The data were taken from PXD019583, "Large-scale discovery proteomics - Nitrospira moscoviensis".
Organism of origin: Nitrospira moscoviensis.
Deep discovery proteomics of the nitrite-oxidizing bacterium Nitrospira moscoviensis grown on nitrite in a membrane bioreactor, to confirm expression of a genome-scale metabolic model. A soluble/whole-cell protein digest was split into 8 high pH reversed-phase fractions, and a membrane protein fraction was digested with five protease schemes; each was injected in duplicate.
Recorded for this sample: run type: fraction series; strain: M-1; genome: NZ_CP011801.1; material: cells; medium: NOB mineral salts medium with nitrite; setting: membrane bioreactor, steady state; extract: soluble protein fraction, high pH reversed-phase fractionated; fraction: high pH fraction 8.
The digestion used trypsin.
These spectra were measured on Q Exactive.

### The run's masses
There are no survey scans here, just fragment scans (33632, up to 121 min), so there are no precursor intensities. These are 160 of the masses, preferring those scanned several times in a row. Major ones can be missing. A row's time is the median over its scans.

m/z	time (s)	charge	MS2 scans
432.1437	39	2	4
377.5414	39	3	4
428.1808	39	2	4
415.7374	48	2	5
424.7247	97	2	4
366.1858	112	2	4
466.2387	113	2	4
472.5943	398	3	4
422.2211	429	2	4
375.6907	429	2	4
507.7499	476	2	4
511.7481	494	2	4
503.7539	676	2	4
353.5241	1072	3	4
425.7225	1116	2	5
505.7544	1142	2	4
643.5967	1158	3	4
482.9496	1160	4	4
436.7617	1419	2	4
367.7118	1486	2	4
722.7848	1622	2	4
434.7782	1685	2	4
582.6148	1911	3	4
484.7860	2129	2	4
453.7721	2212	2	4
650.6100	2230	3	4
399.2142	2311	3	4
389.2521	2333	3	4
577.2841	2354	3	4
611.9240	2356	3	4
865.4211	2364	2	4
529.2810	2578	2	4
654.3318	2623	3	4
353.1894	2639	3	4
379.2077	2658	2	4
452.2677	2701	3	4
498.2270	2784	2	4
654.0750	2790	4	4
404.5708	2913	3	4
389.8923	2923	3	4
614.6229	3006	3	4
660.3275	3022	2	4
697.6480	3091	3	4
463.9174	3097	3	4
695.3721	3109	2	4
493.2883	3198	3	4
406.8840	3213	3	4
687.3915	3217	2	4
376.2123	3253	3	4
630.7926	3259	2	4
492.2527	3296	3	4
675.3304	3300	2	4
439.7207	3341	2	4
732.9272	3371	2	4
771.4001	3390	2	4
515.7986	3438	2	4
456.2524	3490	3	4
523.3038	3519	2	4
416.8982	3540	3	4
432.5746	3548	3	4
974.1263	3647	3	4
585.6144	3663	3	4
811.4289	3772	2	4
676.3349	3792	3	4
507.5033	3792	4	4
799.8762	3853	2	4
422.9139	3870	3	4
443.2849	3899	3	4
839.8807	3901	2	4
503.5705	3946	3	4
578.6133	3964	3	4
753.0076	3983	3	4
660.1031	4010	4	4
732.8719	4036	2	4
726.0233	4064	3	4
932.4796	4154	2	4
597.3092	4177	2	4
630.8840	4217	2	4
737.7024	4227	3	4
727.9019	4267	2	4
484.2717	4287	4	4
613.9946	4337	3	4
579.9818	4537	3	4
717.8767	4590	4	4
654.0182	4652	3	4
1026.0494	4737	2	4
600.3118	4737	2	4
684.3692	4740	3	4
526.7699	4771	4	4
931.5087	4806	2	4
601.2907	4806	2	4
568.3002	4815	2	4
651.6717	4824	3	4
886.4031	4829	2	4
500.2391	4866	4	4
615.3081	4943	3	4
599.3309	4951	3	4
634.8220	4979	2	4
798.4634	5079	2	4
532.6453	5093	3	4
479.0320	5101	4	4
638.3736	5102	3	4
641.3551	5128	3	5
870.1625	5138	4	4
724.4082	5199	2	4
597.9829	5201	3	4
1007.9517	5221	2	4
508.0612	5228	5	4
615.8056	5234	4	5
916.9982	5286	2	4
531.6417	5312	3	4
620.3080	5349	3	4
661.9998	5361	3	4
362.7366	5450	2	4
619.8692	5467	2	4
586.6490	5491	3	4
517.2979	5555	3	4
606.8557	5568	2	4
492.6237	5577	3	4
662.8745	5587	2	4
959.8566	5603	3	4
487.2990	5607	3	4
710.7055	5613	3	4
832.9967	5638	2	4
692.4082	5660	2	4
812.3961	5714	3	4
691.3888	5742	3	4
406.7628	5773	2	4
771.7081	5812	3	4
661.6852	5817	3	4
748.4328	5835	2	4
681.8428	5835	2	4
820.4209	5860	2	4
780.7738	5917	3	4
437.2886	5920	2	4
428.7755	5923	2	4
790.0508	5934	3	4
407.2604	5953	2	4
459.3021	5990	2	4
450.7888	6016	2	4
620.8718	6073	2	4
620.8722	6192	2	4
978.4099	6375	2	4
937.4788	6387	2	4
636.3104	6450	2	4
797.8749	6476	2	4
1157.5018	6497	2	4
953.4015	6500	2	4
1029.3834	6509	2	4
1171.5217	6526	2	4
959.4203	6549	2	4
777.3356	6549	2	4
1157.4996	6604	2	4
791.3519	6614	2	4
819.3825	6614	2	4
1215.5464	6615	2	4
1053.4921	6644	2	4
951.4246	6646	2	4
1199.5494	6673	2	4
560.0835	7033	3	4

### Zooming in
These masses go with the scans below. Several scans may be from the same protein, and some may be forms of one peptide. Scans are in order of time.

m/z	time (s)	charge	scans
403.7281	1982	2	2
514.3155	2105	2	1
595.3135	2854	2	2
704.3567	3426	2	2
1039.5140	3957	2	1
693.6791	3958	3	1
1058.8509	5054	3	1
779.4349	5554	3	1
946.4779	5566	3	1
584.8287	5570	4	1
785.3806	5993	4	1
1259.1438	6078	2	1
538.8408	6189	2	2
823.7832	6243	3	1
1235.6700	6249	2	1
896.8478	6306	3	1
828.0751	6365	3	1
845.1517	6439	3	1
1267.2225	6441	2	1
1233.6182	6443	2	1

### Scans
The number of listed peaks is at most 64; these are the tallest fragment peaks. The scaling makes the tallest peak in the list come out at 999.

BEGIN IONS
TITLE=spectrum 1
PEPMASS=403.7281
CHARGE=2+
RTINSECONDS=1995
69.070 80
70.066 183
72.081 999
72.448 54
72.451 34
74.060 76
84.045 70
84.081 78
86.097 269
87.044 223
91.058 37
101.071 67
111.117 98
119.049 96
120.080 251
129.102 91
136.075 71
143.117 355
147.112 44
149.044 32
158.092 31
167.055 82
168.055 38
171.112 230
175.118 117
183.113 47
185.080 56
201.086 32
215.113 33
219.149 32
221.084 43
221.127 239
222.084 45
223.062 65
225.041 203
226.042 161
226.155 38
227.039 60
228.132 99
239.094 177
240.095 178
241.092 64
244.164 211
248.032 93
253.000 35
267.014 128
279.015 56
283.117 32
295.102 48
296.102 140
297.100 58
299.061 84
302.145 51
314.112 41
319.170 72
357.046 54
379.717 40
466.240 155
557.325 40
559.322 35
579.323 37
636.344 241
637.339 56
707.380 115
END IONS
Sequences that fit:
#1 VAGLFSGR (high)
Source protein: Acetolactate synthase small subunit (ilvH, A0A0K2G8V2)
Identified fragments: Imm-V = 72.081; a2 = 143.117; Imm-L/I = 86.097; Imm-F = 120.080; y6 = 636.344; b2 = 171.112; y4 = 466.240; y1 = 175.118; y7 = 707.380; b3 = 228.132; y3 = 319.170; y3-NH3 = 302.145; y5 = 579.323; y2-NH3 = 215.113; y1-NH3 = 158.092

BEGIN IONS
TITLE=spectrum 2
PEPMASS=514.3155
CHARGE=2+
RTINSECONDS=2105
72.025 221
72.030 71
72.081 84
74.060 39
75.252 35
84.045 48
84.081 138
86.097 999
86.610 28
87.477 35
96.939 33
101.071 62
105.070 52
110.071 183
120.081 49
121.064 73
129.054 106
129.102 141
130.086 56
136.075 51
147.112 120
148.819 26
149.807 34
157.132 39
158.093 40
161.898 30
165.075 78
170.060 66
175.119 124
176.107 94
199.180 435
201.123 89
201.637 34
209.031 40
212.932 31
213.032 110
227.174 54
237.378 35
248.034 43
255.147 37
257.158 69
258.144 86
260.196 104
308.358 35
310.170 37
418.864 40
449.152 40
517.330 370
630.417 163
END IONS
Sequences that fit: unassigned

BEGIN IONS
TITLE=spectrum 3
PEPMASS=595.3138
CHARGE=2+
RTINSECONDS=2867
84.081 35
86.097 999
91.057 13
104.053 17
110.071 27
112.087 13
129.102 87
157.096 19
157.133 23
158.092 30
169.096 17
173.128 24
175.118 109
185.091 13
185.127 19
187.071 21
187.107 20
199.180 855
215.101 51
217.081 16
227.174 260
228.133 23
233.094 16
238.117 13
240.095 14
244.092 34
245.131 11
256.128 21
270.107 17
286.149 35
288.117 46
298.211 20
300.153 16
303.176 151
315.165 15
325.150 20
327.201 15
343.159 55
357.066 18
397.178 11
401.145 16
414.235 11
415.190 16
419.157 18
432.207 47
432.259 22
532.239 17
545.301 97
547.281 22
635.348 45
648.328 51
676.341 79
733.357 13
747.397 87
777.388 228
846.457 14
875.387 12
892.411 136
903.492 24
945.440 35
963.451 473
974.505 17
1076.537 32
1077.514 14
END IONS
Sequences that fit:
#1 LIADTMIEQR (high)
Source protein: Lipoprotein (NITMOv2_0584, A0A0K2G7W4)
Identified fragments: Imm-L/I = 86.097; a2 = 199.180; y8 = 963.451; b2 = 227.174; y6 = 777.388; y2 = 303.176; y7 = 892.411; y1 = 175.118; y4 = 545.301; y5 = 676.341; int. ADT = 288.117; y2-NH3 = 286.149; y8-H2O = 945.440; y9 = 1076.537; y1-NH3 = 158.092; int. IA-CO = 157.133; int. AD = 187.071; b3 = 298.211; int. IA = 185.127; int. ADTM = 419.157; int. ADT-H2O = 270.107; Imm-M = 104.053; int. TM = 233.094; int. IAD = 300.153; int. DT = 217.081; y3-NH3 = 415.190; Imm-R-NH3 = 112.087; y7-NH3 = 875.387; int. MI = 245.131

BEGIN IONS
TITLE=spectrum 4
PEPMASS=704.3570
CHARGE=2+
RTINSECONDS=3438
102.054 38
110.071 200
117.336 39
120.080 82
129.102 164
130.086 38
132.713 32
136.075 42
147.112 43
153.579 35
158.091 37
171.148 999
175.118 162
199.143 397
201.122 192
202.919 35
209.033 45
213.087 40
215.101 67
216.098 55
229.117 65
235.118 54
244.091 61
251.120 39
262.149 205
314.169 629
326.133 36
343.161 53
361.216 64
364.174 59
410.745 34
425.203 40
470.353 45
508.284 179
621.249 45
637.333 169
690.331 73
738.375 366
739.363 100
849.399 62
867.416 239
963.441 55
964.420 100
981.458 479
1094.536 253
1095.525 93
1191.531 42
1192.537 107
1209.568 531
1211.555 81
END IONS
Sequences that fit:
#1 VVDLNETEFVSR (high)
Source protein: Acetolactate synthase small subunit (ilvH, A0A0K2G8V2)
Identified fragments: a2 = 171.148; b3 = 314.169; y10 = 1209.568; y8 = 981.458; b2 = 199.143; y6 = 738.375; y9 = 1094.536; y7 = 867.416; y2 = 262.149; int. DL-CO = 201.122; y4 = 508.284; y5 = 637.333; y1 = 175.118; y10-NH3 = 1192.537; Imm-F = 120.080; int. VD = 215.101; int. DL = 229.117; y3 = 361.216; y7-H2O = 849.399; int. NE = 244.091; y8-H2O = 963.441; int. NE-CO = 216.098; int. DLN = 343.161; y7-H2O 2+ = 425.203; Imm-E = 102.054; y1-NH3 = 158.091

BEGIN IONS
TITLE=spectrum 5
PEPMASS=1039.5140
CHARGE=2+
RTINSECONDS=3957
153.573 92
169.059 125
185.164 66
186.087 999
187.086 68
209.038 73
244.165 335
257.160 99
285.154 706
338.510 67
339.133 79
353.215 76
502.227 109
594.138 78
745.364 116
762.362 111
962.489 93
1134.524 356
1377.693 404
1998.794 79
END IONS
Sequences that fit:
#1 ANVIDSTPGTYTIEVTGDPK (fairly high)
Source protein: Acetolactate synthase small subunit (ilvH, A0A0K2G8V2)
Identified fragments: b2 = 186.087; b3 = 285.154; y13 = 1377.693; y2 = 244.165; b2-NH3 = 169.059; y7 = 745.364; a3 = 257.160

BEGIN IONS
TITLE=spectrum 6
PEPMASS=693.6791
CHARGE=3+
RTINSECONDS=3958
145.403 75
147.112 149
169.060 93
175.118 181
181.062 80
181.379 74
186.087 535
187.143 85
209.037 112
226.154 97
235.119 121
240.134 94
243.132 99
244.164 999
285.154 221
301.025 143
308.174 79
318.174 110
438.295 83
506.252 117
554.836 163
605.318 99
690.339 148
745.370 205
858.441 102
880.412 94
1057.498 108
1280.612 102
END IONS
Sequences that fit:
#1 ANVIDSTPGTYTIEVTGDPK picked at isotope +1 (fairly high)
Source protein: Acetolactate synthase small subunit (ilvH, A0A0K2G8V2)
Identified fragments: y2 = 244.164; b2 = 186.087; b3 = 285.154; y7 = 745.370; y1 = 147.112; int. IE = 243.132; y2-H2O = 226.154; b2-NH3 = 169.060

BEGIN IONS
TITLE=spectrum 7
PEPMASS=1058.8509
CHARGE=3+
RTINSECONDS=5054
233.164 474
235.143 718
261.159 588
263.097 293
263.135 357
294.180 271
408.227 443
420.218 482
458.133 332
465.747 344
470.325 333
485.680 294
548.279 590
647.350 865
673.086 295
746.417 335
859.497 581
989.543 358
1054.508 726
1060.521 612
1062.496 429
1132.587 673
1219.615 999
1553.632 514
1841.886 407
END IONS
Sequences that fit:
#1 YVWSATKPEGTLTEGGMFSGSEIVVQSGTR (fairly high)
Source protein: DUF3047 domain-containing protein (NITMOv2_3649, A0A0K2GGH3)
Identified fragments: y12 = 1219.615; y6 = 647.350; a2 = 235.143; y11 = 1132.587; y5 = 548.279; y8 = 859.497; y4 = 420.218; y18 = 1841.886; b2 = 263.135; y7 = 746.417

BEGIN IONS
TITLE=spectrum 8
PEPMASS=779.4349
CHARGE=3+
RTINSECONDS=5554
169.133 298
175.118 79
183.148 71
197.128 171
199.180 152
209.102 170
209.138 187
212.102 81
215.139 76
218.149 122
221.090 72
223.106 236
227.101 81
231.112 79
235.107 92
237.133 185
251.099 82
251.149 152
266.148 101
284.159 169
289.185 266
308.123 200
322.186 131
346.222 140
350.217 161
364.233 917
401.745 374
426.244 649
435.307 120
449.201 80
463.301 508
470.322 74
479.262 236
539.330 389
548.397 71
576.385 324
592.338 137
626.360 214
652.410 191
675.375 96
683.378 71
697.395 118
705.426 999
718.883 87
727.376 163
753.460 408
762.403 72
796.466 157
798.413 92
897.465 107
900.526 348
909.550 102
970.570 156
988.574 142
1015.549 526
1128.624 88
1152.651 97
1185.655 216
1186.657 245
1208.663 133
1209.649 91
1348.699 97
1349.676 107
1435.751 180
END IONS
Sequences that fit:
#1 LLHVLEPVSYGLDFTLLHAAK (high)
Source protein: Putative Universal stress protein (NITMOv2_3828, A0A0K2GHW2)
Identified fragments: b6 = 705.426; b3 = 364.233; y4 = 426.244; y9 = 1015.549; b4 = 463.301; y7 = 753.460; y5 = 539.330; b7 2+ = 401.745; y8 = 900.526; b5 = 576.385; int. PV-CO = 169.133; y3 = 289.185; y11 iso1 = 1186.657; int. SY-CO = 223.106; int. HVLE = 479.262; y11 = 1185.655; int. SYG = 308.123; y6 = 652.410; int. HV-CO = 209.138; int. HV = 237.133; y13 = 1435.751; int. PV = 197.128; int. HA = 209.102; int. PVS = 284.159; int. LHV = 350.217; b9-H2O = 970.570; a2 = 199.180; int. LH = 251.149; b9 = 988.574; b3-H2O = 346.222; b11 = 1208.663; int. LHA = 322.186; y2 = 218.149; a4 = 435.307; int. PVS-H2O = 266.148; y10 = 1128.624; b13 2+ = 718.883; int. SY = 251.099; int. EP = 227.101; int. YGLD = 449.201; int. TL = 215.139; int. YG = 221.090

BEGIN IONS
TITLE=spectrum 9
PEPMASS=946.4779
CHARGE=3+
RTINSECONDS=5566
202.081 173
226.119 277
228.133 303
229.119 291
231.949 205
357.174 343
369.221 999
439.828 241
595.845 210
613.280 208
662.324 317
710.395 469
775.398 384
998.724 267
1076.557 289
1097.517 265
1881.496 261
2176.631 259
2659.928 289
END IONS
Sequences that fit: unidentified

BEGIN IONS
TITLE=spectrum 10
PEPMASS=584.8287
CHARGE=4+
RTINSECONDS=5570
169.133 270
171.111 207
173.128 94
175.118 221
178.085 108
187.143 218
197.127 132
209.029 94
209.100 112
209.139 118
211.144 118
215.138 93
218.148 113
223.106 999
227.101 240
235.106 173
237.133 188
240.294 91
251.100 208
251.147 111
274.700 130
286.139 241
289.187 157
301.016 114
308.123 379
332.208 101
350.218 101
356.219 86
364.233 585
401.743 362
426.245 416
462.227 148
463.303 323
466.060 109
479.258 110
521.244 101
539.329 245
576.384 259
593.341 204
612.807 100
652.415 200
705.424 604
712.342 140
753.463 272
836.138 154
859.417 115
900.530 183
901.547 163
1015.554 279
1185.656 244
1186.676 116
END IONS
The same neutral mass as scan 8, in a different charge state and at about the same time. The peaks in common include that scan's y3, y4, y5, y6, y7, y8, y9 and y11.
Sequences that fit:
#1 LLHVLEPVSYGLDFTLLHAAK (high)
Source protein: Putative Universal stress protein (NITMOv2_3828, A0A0K2GHW2)
Identified fragments: int. SY-CO = 223.106; b6 = 705.424; b3 = 364.233; y4 = 426.245; int. SYG = 308.123; b7 2+ = 401.743; b4 = 463.303; y9 = 1015.554; y7 = 753.463; int. PV-CO = 169.133; b5 = 576.384; y5 = 539.329; y11 = 1185.656; int. GLD = 286.139; int. EP = 227.101; int. TL-CO = 187.143; int. SY = 251.100; int. GL = 171.111; y11 2+ = 593.341; y6 = 652.415; int. HV = 237.133; y8 = 900.530; b8 = 901.547; y3 = 289.187; int. PV = 197.127; int. HV-CO = 209.139; y2 = 218.148; y13 3+ = 479.258; int. LHV = 350.218; int. TL = 215.138

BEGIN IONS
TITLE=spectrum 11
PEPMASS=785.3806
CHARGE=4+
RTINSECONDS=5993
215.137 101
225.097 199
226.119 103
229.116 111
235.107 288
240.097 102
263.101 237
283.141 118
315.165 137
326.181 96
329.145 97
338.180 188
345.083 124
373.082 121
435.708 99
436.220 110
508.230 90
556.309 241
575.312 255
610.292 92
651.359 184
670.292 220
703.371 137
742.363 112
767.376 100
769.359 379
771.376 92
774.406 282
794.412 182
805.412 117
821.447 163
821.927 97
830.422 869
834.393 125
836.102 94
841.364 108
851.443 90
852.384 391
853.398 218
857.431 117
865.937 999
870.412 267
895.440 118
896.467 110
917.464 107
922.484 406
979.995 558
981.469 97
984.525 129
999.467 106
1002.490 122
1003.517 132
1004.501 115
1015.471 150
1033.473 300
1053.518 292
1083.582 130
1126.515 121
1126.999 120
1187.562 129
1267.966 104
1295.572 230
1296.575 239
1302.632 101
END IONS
Sequences that fit:
#1 SHLW(diox)GGVTYFDIAGERPGEFIAQTLADR (fairly high)
Source protein: Lipoprotein (NITMOv2_0584, A0A0K2G7W4)
Identified fragments: y16 2+ = 865.937; y15 2+ = 830.422; y18 2+ = 979.995; y17 2+ = 922.484; b8-H2O = 852.384; b7 = 769.359; b9 = 1033.473; y19 2+ = 1053.518; int. FD-CO = 235.107; y7 = 774.406; b8 = 870.412; y5 = 575.312; b11 iso1 = 1296.575; int. FD = 263.101; b11 = 1295.572; b6 = 670.292; b2 = 225.097; b3 = 338.180; b9-H2O = 1015.471; y6 = 703.371; int. GGVT = 315.165; b20 2+ = 1126.515; y16-NH3 2+ = 857.431; int. DI = 229.116; int. TL = 215.137; b8 2+ = 435.708; b9-H2O 2+ = 508.230

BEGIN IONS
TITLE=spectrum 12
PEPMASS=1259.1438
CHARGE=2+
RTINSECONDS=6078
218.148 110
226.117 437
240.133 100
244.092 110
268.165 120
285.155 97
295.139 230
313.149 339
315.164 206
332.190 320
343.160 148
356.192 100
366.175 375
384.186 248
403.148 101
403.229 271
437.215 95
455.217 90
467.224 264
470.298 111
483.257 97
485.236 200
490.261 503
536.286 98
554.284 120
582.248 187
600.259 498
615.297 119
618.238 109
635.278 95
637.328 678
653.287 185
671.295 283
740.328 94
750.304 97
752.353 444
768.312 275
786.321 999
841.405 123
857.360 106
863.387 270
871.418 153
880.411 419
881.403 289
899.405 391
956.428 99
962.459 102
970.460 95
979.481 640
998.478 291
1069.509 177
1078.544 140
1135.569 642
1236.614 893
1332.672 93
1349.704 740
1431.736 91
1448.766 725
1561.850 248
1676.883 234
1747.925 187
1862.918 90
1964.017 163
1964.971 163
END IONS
Sequences that fit:
#1 VAPAGSATDADIVITGVVQDFSANAK (high)
Source protein: Lipoprotein (NITMOv2_0584, A0A0K2G7W4)
Identified fragments: y12 = 1236.614; y13 = 1349.704; y14 = 1448.766; y6 = 637.328; y11 = 1135.569; y9 = 979.481; y5 = 490.261; y7 = 752.353; int. PAG = 226.117; y8 = 880.411; int. PAGS = 313.149; y3 = 332.190; y4 = 403.229; y8-NH3 = 863.387; int. PAGSA = 384.186; y15 = 1561.850; y16 = 1676.883; y3-NH3 = 315.164; int. PAGSAT = 485.236; y17 = 1747.925; b12 = 1069.509; y19 = 1964.017; int. VQD = 343.160; y10 = 1078.544; b10 = 841.405; b3 = 268.165; b7 = 554.284; y2 = 218.148; int. QD = 244.092; y9-NH3 = 962.459; int. APA = 240.133; b11 = 956.428; b7-H2O = 536.286; b6 = 483.257; y13-NH3 = 1332.672; y14-NH3 = 1431.736; y18 = 1862.918

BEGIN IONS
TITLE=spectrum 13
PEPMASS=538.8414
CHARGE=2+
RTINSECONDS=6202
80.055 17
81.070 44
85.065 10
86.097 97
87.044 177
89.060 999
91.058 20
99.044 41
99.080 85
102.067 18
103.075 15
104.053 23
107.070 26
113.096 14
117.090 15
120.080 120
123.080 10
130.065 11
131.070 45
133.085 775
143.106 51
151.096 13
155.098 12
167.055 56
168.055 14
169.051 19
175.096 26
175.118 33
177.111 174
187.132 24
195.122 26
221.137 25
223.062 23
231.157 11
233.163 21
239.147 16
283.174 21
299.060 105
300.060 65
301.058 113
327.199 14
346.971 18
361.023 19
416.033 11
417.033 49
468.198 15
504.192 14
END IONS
Sequences that fit: no reliable match

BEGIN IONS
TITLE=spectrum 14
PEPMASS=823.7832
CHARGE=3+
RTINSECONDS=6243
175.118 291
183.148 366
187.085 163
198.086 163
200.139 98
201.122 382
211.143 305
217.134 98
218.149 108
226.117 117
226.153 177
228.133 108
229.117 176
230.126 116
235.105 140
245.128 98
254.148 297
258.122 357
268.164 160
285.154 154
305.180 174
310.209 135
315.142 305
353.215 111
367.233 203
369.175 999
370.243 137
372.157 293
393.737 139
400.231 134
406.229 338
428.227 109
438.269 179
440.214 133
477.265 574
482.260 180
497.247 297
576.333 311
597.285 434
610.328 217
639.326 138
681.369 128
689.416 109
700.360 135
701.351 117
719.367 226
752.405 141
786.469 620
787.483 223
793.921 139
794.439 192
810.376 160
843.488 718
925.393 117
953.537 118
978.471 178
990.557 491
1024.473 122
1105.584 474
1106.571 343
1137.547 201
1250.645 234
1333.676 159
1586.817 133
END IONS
Sequences that fit:
#1 AWGISIIAAPGVDIDFGPLVATSAK (high)
Source protein: DUF3047 domain-containing protein (NITMOv2_3649, A0A0K2GGH3)
Identified fragments: int. PGVD = 369.175; y9 = 843.488; y8 = 786.469; y5 = 477.265; y10 = 990.557; y11 = 1105.584; int. PGVDID = 597.285; y2-NH3 = 201.122; int. PL-CO = 183.148; b2 = 258.122; y4 = 406.229; y6 = 576.333; b3 = 315.142; int. PL = 211.143; int. PGV = 254.148; b5-H2O = 497.247; b6-H2O = 610.328; int. GPLV = 367.233; int. PGVDI = 482.260; int. DI = 229.117; y3 = 305.180; int. GPL = 268.164; y16 2+ = 793.921; y8 2+ = 393.737; int. PLV = 310.209; a4 = 400.231; int. APG = 226.117; a2 = 230.126; int. IAAP = 353.215; y7 = 689.416; b4 = 428.227; y2 = 218.149; y2-H2O = 200.139
Probable co-eluting peptide: GIGGIIIVDFIDMER, charge 2, m/z 824.44; its peaks: y1 = 175.118; b3 = 228.133; b4 = 285.154; y6 = 810.376; y8 = 1024.473; y10 = 1250.645

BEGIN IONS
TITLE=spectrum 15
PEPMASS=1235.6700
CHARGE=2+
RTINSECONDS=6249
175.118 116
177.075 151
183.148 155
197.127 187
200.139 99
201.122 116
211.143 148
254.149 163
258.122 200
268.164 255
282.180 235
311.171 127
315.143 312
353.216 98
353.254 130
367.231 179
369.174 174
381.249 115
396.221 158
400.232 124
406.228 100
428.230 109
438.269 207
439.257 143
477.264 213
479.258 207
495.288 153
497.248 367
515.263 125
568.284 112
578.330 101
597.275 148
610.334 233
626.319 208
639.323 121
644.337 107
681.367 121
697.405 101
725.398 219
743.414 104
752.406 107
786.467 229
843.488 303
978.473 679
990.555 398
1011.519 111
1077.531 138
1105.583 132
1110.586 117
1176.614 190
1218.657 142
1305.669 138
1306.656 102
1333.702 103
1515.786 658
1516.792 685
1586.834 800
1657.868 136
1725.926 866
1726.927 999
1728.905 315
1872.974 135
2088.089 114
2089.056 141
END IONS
Sequences that fit:
#1 AWGISIIAAPGVDIDFGPLVATSAK picked at isotope +1 (high)
Source protein: DUF3047 domain-containing protein (NITMOv2_3649, A0A0K2GGH3)
Identified fragments: y16 = 1586.834; y10 = 990.555; b5-H2O = 497.248; y18 = 1728.905; b3 = 315.143; y9 = 843.488; int. GPL = 268.164; b6-H2O = 610.334; y8 = 786.467; y5 = 477.264; b2 = 258.122; int. GPLV = 367.231; int. PGVD = 369.174; int. PGV = 254.149; y12 = 1218.657; y17 = 1657.868; y11 = 1105.583; b5 = 515.263; a4 = 400.232; y2-NH3 = 201.122; int. PLVA = 381.249; b4 = 428.230; y13 = 1333.702; y4 = 406.228; y2-H2O = 200.139; int. IAAP = 353.216

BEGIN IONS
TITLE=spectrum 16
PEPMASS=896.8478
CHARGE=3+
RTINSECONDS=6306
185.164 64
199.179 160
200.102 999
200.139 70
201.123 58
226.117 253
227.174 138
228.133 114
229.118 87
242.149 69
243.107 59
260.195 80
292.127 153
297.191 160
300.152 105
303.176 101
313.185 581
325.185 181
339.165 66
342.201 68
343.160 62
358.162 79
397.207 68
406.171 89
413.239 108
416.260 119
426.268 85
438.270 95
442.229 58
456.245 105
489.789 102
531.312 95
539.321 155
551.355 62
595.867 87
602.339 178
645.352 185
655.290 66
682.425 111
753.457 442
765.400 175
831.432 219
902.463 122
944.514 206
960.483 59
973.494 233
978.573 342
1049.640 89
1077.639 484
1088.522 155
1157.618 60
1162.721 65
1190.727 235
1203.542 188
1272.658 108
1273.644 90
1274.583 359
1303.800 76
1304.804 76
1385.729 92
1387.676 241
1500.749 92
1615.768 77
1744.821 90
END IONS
Sequences that fit:
#1 RALDLLAPAGVILIDNVLWNGDVLK (high)
Source protein: O-methyltransferase MdmC (mdmC, A0A0K2G8R7)
Identified fragments: b11 = 1077.639; b7 = 753.457; b10 = 978.573; int. PAG = 226.117; b12 = 1190.727; y7 = 831.432; y8 = 944.514; y6 = 645.352; int. PAGV = 325.185; b11 2+ = 539.321; int. AGV = 228.133; b6 = 682.425; y11 = 1272.658; int. ALDL = 413.239; int. ALD = 300.152; int. LIDN = 456.245; b10 2+ = 489.789; int. PAGVI = 438.270; y5 = 531.312; y12 = 1385.729; a11 = 1049.640; b12 2+ = 595.867; y2 = 260.195; b13 iso1 = 1304.804; b13 = 1303.800; int. LDL = 342.201; a12 = 1162.721; int. IDN = 343.160; int. PAGVIL = 551.355; y10 = 1157.618; int. IDNV = 442.229

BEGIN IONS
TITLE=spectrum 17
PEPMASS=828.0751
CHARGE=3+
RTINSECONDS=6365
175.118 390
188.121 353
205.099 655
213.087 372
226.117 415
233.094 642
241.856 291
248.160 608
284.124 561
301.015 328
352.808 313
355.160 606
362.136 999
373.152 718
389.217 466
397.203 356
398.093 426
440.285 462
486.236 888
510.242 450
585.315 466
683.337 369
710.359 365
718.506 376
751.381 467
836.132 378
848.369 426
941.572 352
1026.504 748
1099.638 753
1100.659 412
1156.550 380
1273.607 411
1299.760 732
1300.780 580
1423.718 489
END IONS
Sequences that fit:
#1 TMELPQM(ox)LVGPLEGAFLQMMTK picked at isotope +1 (fairly high)
Source protein: O-methyltransferase MdmC (mdmC, A0A0K2G8R7)
Identified fragments: b3 = 362.136; int. LPQM(ox) = 486.236; y9 = 1026.504; int. PQM(ox) = 373.152; a2 = 205.099; b2 = 233.094; y2 = 248.160; y6 = 751.381; int. FLQ = 389.217; y4 = 510.242; y12 2+ = 683.337

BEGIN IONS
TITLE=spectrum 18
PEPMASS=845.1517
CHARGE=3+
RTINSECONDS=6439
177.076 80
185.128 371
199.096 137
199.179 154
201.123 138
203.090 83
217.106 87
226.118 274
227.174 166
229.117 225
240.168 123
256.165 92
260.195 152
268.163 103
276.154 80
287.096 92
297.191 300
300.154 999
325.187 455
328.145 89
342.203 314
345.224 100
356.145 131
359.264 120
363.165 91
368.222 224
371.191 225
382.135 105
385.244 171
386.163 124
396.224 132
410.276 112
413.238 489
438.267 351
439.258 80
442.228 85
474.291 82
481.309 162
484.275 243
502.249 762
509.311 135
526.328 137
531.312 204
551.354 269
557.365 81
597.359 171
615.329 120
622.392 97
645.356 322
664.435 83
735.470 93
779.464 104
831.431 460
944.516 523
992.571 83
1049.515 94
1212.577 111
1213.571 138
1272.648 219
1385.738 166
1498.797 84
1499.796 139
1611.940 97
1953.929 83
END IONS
Sequences that fit:
#1 ALDLLAPAGVILIDNVLWNGDVLK picked at isotope +1 (high)
Source protein: O-methyltransferase MdmC (mdmC, A0A0K2G8R7)
Identified fragments: b3 = 300.154; y8 = 944.516; b4 = 413.238; y7 = 831.431; int. PAGV = 325.187; b2 = 185.128; int. PAGVI = 438.267; y6 = 645.356; int. LDL = 342.203; int. PAG = 226.118; int. PAGVIL = 551.354; y11 = 1272.648; y5 = 531.312; b6 = 597.359; a4 = 385.244; y12 = 1385.738; y2 = 260.195; int. NGDV = 386.163; y3 = 359.264; int. NGD = 287.096; int. IDNV = 442.228; y4 = 474.291

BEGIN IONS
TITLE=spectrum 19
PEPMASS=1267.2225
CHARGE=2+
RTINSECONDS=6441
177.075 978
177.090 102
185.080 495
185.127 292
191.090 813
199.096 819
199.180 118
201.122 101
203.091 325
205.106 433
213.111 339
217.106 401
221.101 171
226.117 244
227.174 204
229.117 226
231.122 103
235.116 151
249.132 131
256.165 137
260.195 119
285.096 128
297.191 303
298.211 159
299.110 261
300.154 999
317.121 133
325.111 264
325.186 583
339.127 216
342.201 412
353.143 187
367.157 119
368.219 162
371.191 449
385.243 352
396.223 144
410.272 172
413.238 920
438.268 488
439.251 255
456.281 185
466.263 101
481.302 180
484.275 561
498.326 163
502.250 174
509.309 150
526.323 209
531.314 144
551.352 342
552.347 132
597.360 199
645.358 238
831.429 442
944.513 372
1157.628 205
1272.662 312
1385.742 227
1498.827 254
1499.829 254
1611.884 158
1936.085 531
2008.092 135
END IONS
Sequences that fit:
#1 ALDLLAPAGVILIDNVLWNGDVLK picked at isotope +1 (high)
Source protein: O-methyltransferase MdmC (mdmC, A0A0K2G8R7)
Identified fragments: b3 = 300.154; b4 = 413.238; int. PAGV = 325.186; y18 = 1936.085; int. PAGVI = 438.268; y7 = 831.429; int. LDL = 342.201; y8 = 944.513; a4 = 385.243; int. PAGVIL = 551.352; y11 = 1272.662; b2 = 185.127; y13 iso1 = 1499.829; y13 = 1498.827; int. PAG = 226.117; y6 = 645.358; y12 = 1385.742; b5 = 526.323; y10 = 1157.628; b6 = 597.360; y4-H2O = 456.281; a5 = 498.326; int. LLA = 298.211; y14 = 1611.884; y5 = 531.314; y2 = 260.195

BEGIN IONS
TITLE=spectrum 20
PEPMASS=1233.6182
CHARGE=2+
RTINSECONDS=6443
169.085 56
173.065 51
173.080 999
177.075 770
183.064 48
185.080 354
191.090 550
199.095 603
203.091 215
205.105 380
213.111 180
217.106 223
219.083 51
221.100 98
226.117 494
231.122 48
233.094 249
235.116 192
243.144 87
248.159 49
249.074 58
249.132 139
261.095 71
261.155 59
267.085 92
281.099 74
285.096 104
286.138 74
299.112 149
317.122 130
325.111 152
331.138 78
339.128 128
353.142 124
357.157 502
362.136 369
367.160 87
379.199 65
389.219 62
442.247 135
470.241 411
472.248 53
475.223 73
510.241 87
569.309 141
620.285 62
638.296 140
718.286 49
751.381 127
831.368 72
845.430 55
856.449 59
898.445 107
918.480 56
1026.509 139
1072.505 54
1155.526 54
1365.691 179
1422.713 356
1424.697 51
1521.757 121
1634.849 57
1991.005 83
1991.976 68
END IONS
Sequences that fit:
#1 TMELPQMLVGPLEGAFLQMMTK picked at isotope +1 (high)
Source protein: O-methyltransferase MdmC (mdmC, A0A0K2G8R7)
Identified fragments: int. PQM = 357.157; int. LPQM = 470.241; b3 = 362.136; y13 = 1422.713; b2 = 233.094; y12 = 1365.691; int. PQMLV = 569.309; y5 = 638.296; y9 = 1026.509; y6 = 751.381; y14 = 1521.757; y7 = 898.445; y4 = 510.241; y18 = 1991.005; b4 = 475.223; b7 = 831.368; y3 = 379.199; y5-H2O = 620.285; int. FLQ = 389.219; y15 = 1634.849; y2 = 248.159

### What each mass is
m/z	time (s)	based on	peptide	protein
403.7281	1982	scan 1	VAGLFSGR	ilvH
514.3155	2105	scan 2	unassigned	-
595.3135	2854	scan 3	LIADTMIEQR	Lipoprotein (A0A0K2G7W4)
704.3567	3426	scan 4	VVDLNETEFVSR	ilvH
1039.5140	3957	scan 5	ANVIDSTPGTYTIEVTGDPK	ilvH
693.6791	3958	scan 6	ANVIDSTPGTYTIEVTGDPK picked at isotope +1	ilvH
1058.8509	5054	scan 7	YVWSATKPEGTLTEGGMFSGSEIVVQSGTR	DUF3047 domain-containing protein (A0A0K2GGH3)
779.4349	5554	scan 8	LLHVLEPVSYGLDFTLLHAAK	Putative Universal stress protein (A0A0K2GHW2)
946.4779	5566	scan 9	unassigned	-
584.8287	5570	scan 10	LLHVLEPVSYGLDFTLLHAAK	Putative Universal stress protein (A0A0K2GHW2)
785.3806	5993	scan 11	SHLW(diox)GGVTYFDIAGERPGEFIAQTLADR	Lipoprotein (A0A0K2G7W4)
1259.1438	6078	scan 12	VAPAGSATDADIVITGVVQDFSANAK	Lipoprotein (A0A0K2G7W4)
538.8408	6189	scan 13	unassigned	-
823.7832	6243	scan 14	AWGISIIAAPGVDIDFGPLVATSAK	DUF3047 domain-containing protein (A0A0K2GGH3)
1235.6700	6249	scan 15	AWGISIIAAPGVDIDFGPLVATSAK picked at isotope +1	DUF3047 domain-containing protein (A0A0K2GGH3)
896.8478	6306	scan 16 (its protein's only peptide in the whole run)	RALDLLAPAGVILIDNVLWNGDVLK	mdmC (rests on one peptide)
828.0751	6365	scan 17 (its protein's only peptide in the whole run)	TMELPQM(ox)LVGPLEGAFLQMMTK picked at isotope +1	mdmC (rests on one peptide)
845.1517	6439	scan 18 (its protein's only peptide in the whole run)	ALDLLAPAGVILIDNVLWNGDVLK picked at isotope +1	mdmC (rests on one peptide)
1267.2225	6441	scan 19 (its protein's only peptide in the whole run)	ALDLLAPAGVILIDNVLWNGDVLK picked at isotope +1	mdmC (rests on one peptide)
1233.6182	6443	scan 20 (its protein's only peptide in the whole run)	TMELPQMLVGPLEGAFLQMMTK picked at isotope +1	mdmC (rests on one peptide)

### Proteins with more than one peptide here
- Scans 1, 4, 5 and 6: 3 peptides of Acetolactate synthase small subunit (ilvH, A0A0K2G8V2). These scans cover residues 19-26, 73-84 and 110-129 of its 172 residues.
- Scans 3, 11 and 12: 3 peptides of Lipoprotein (NITMOv2_0584, A0A0K2G7W4). These scans cover residues 68-95, 110-135 and 197-206 of its 212 residues.
- Scans 7, 14 and 15: 2 peptides of DUF3047 domain-containing protein (NITMOv2_3649, A0A0K2GGH3). These scans cover residues 136-165 and 193-217 of its 217 residues.
- Scans 16, 17, 18, 19 and 20: 3 peptides of O-methyltransferase MdmC (mdmC, A0A0K2G8R7). These scans cover residues 34-55 and 148-172 of its 213 residues.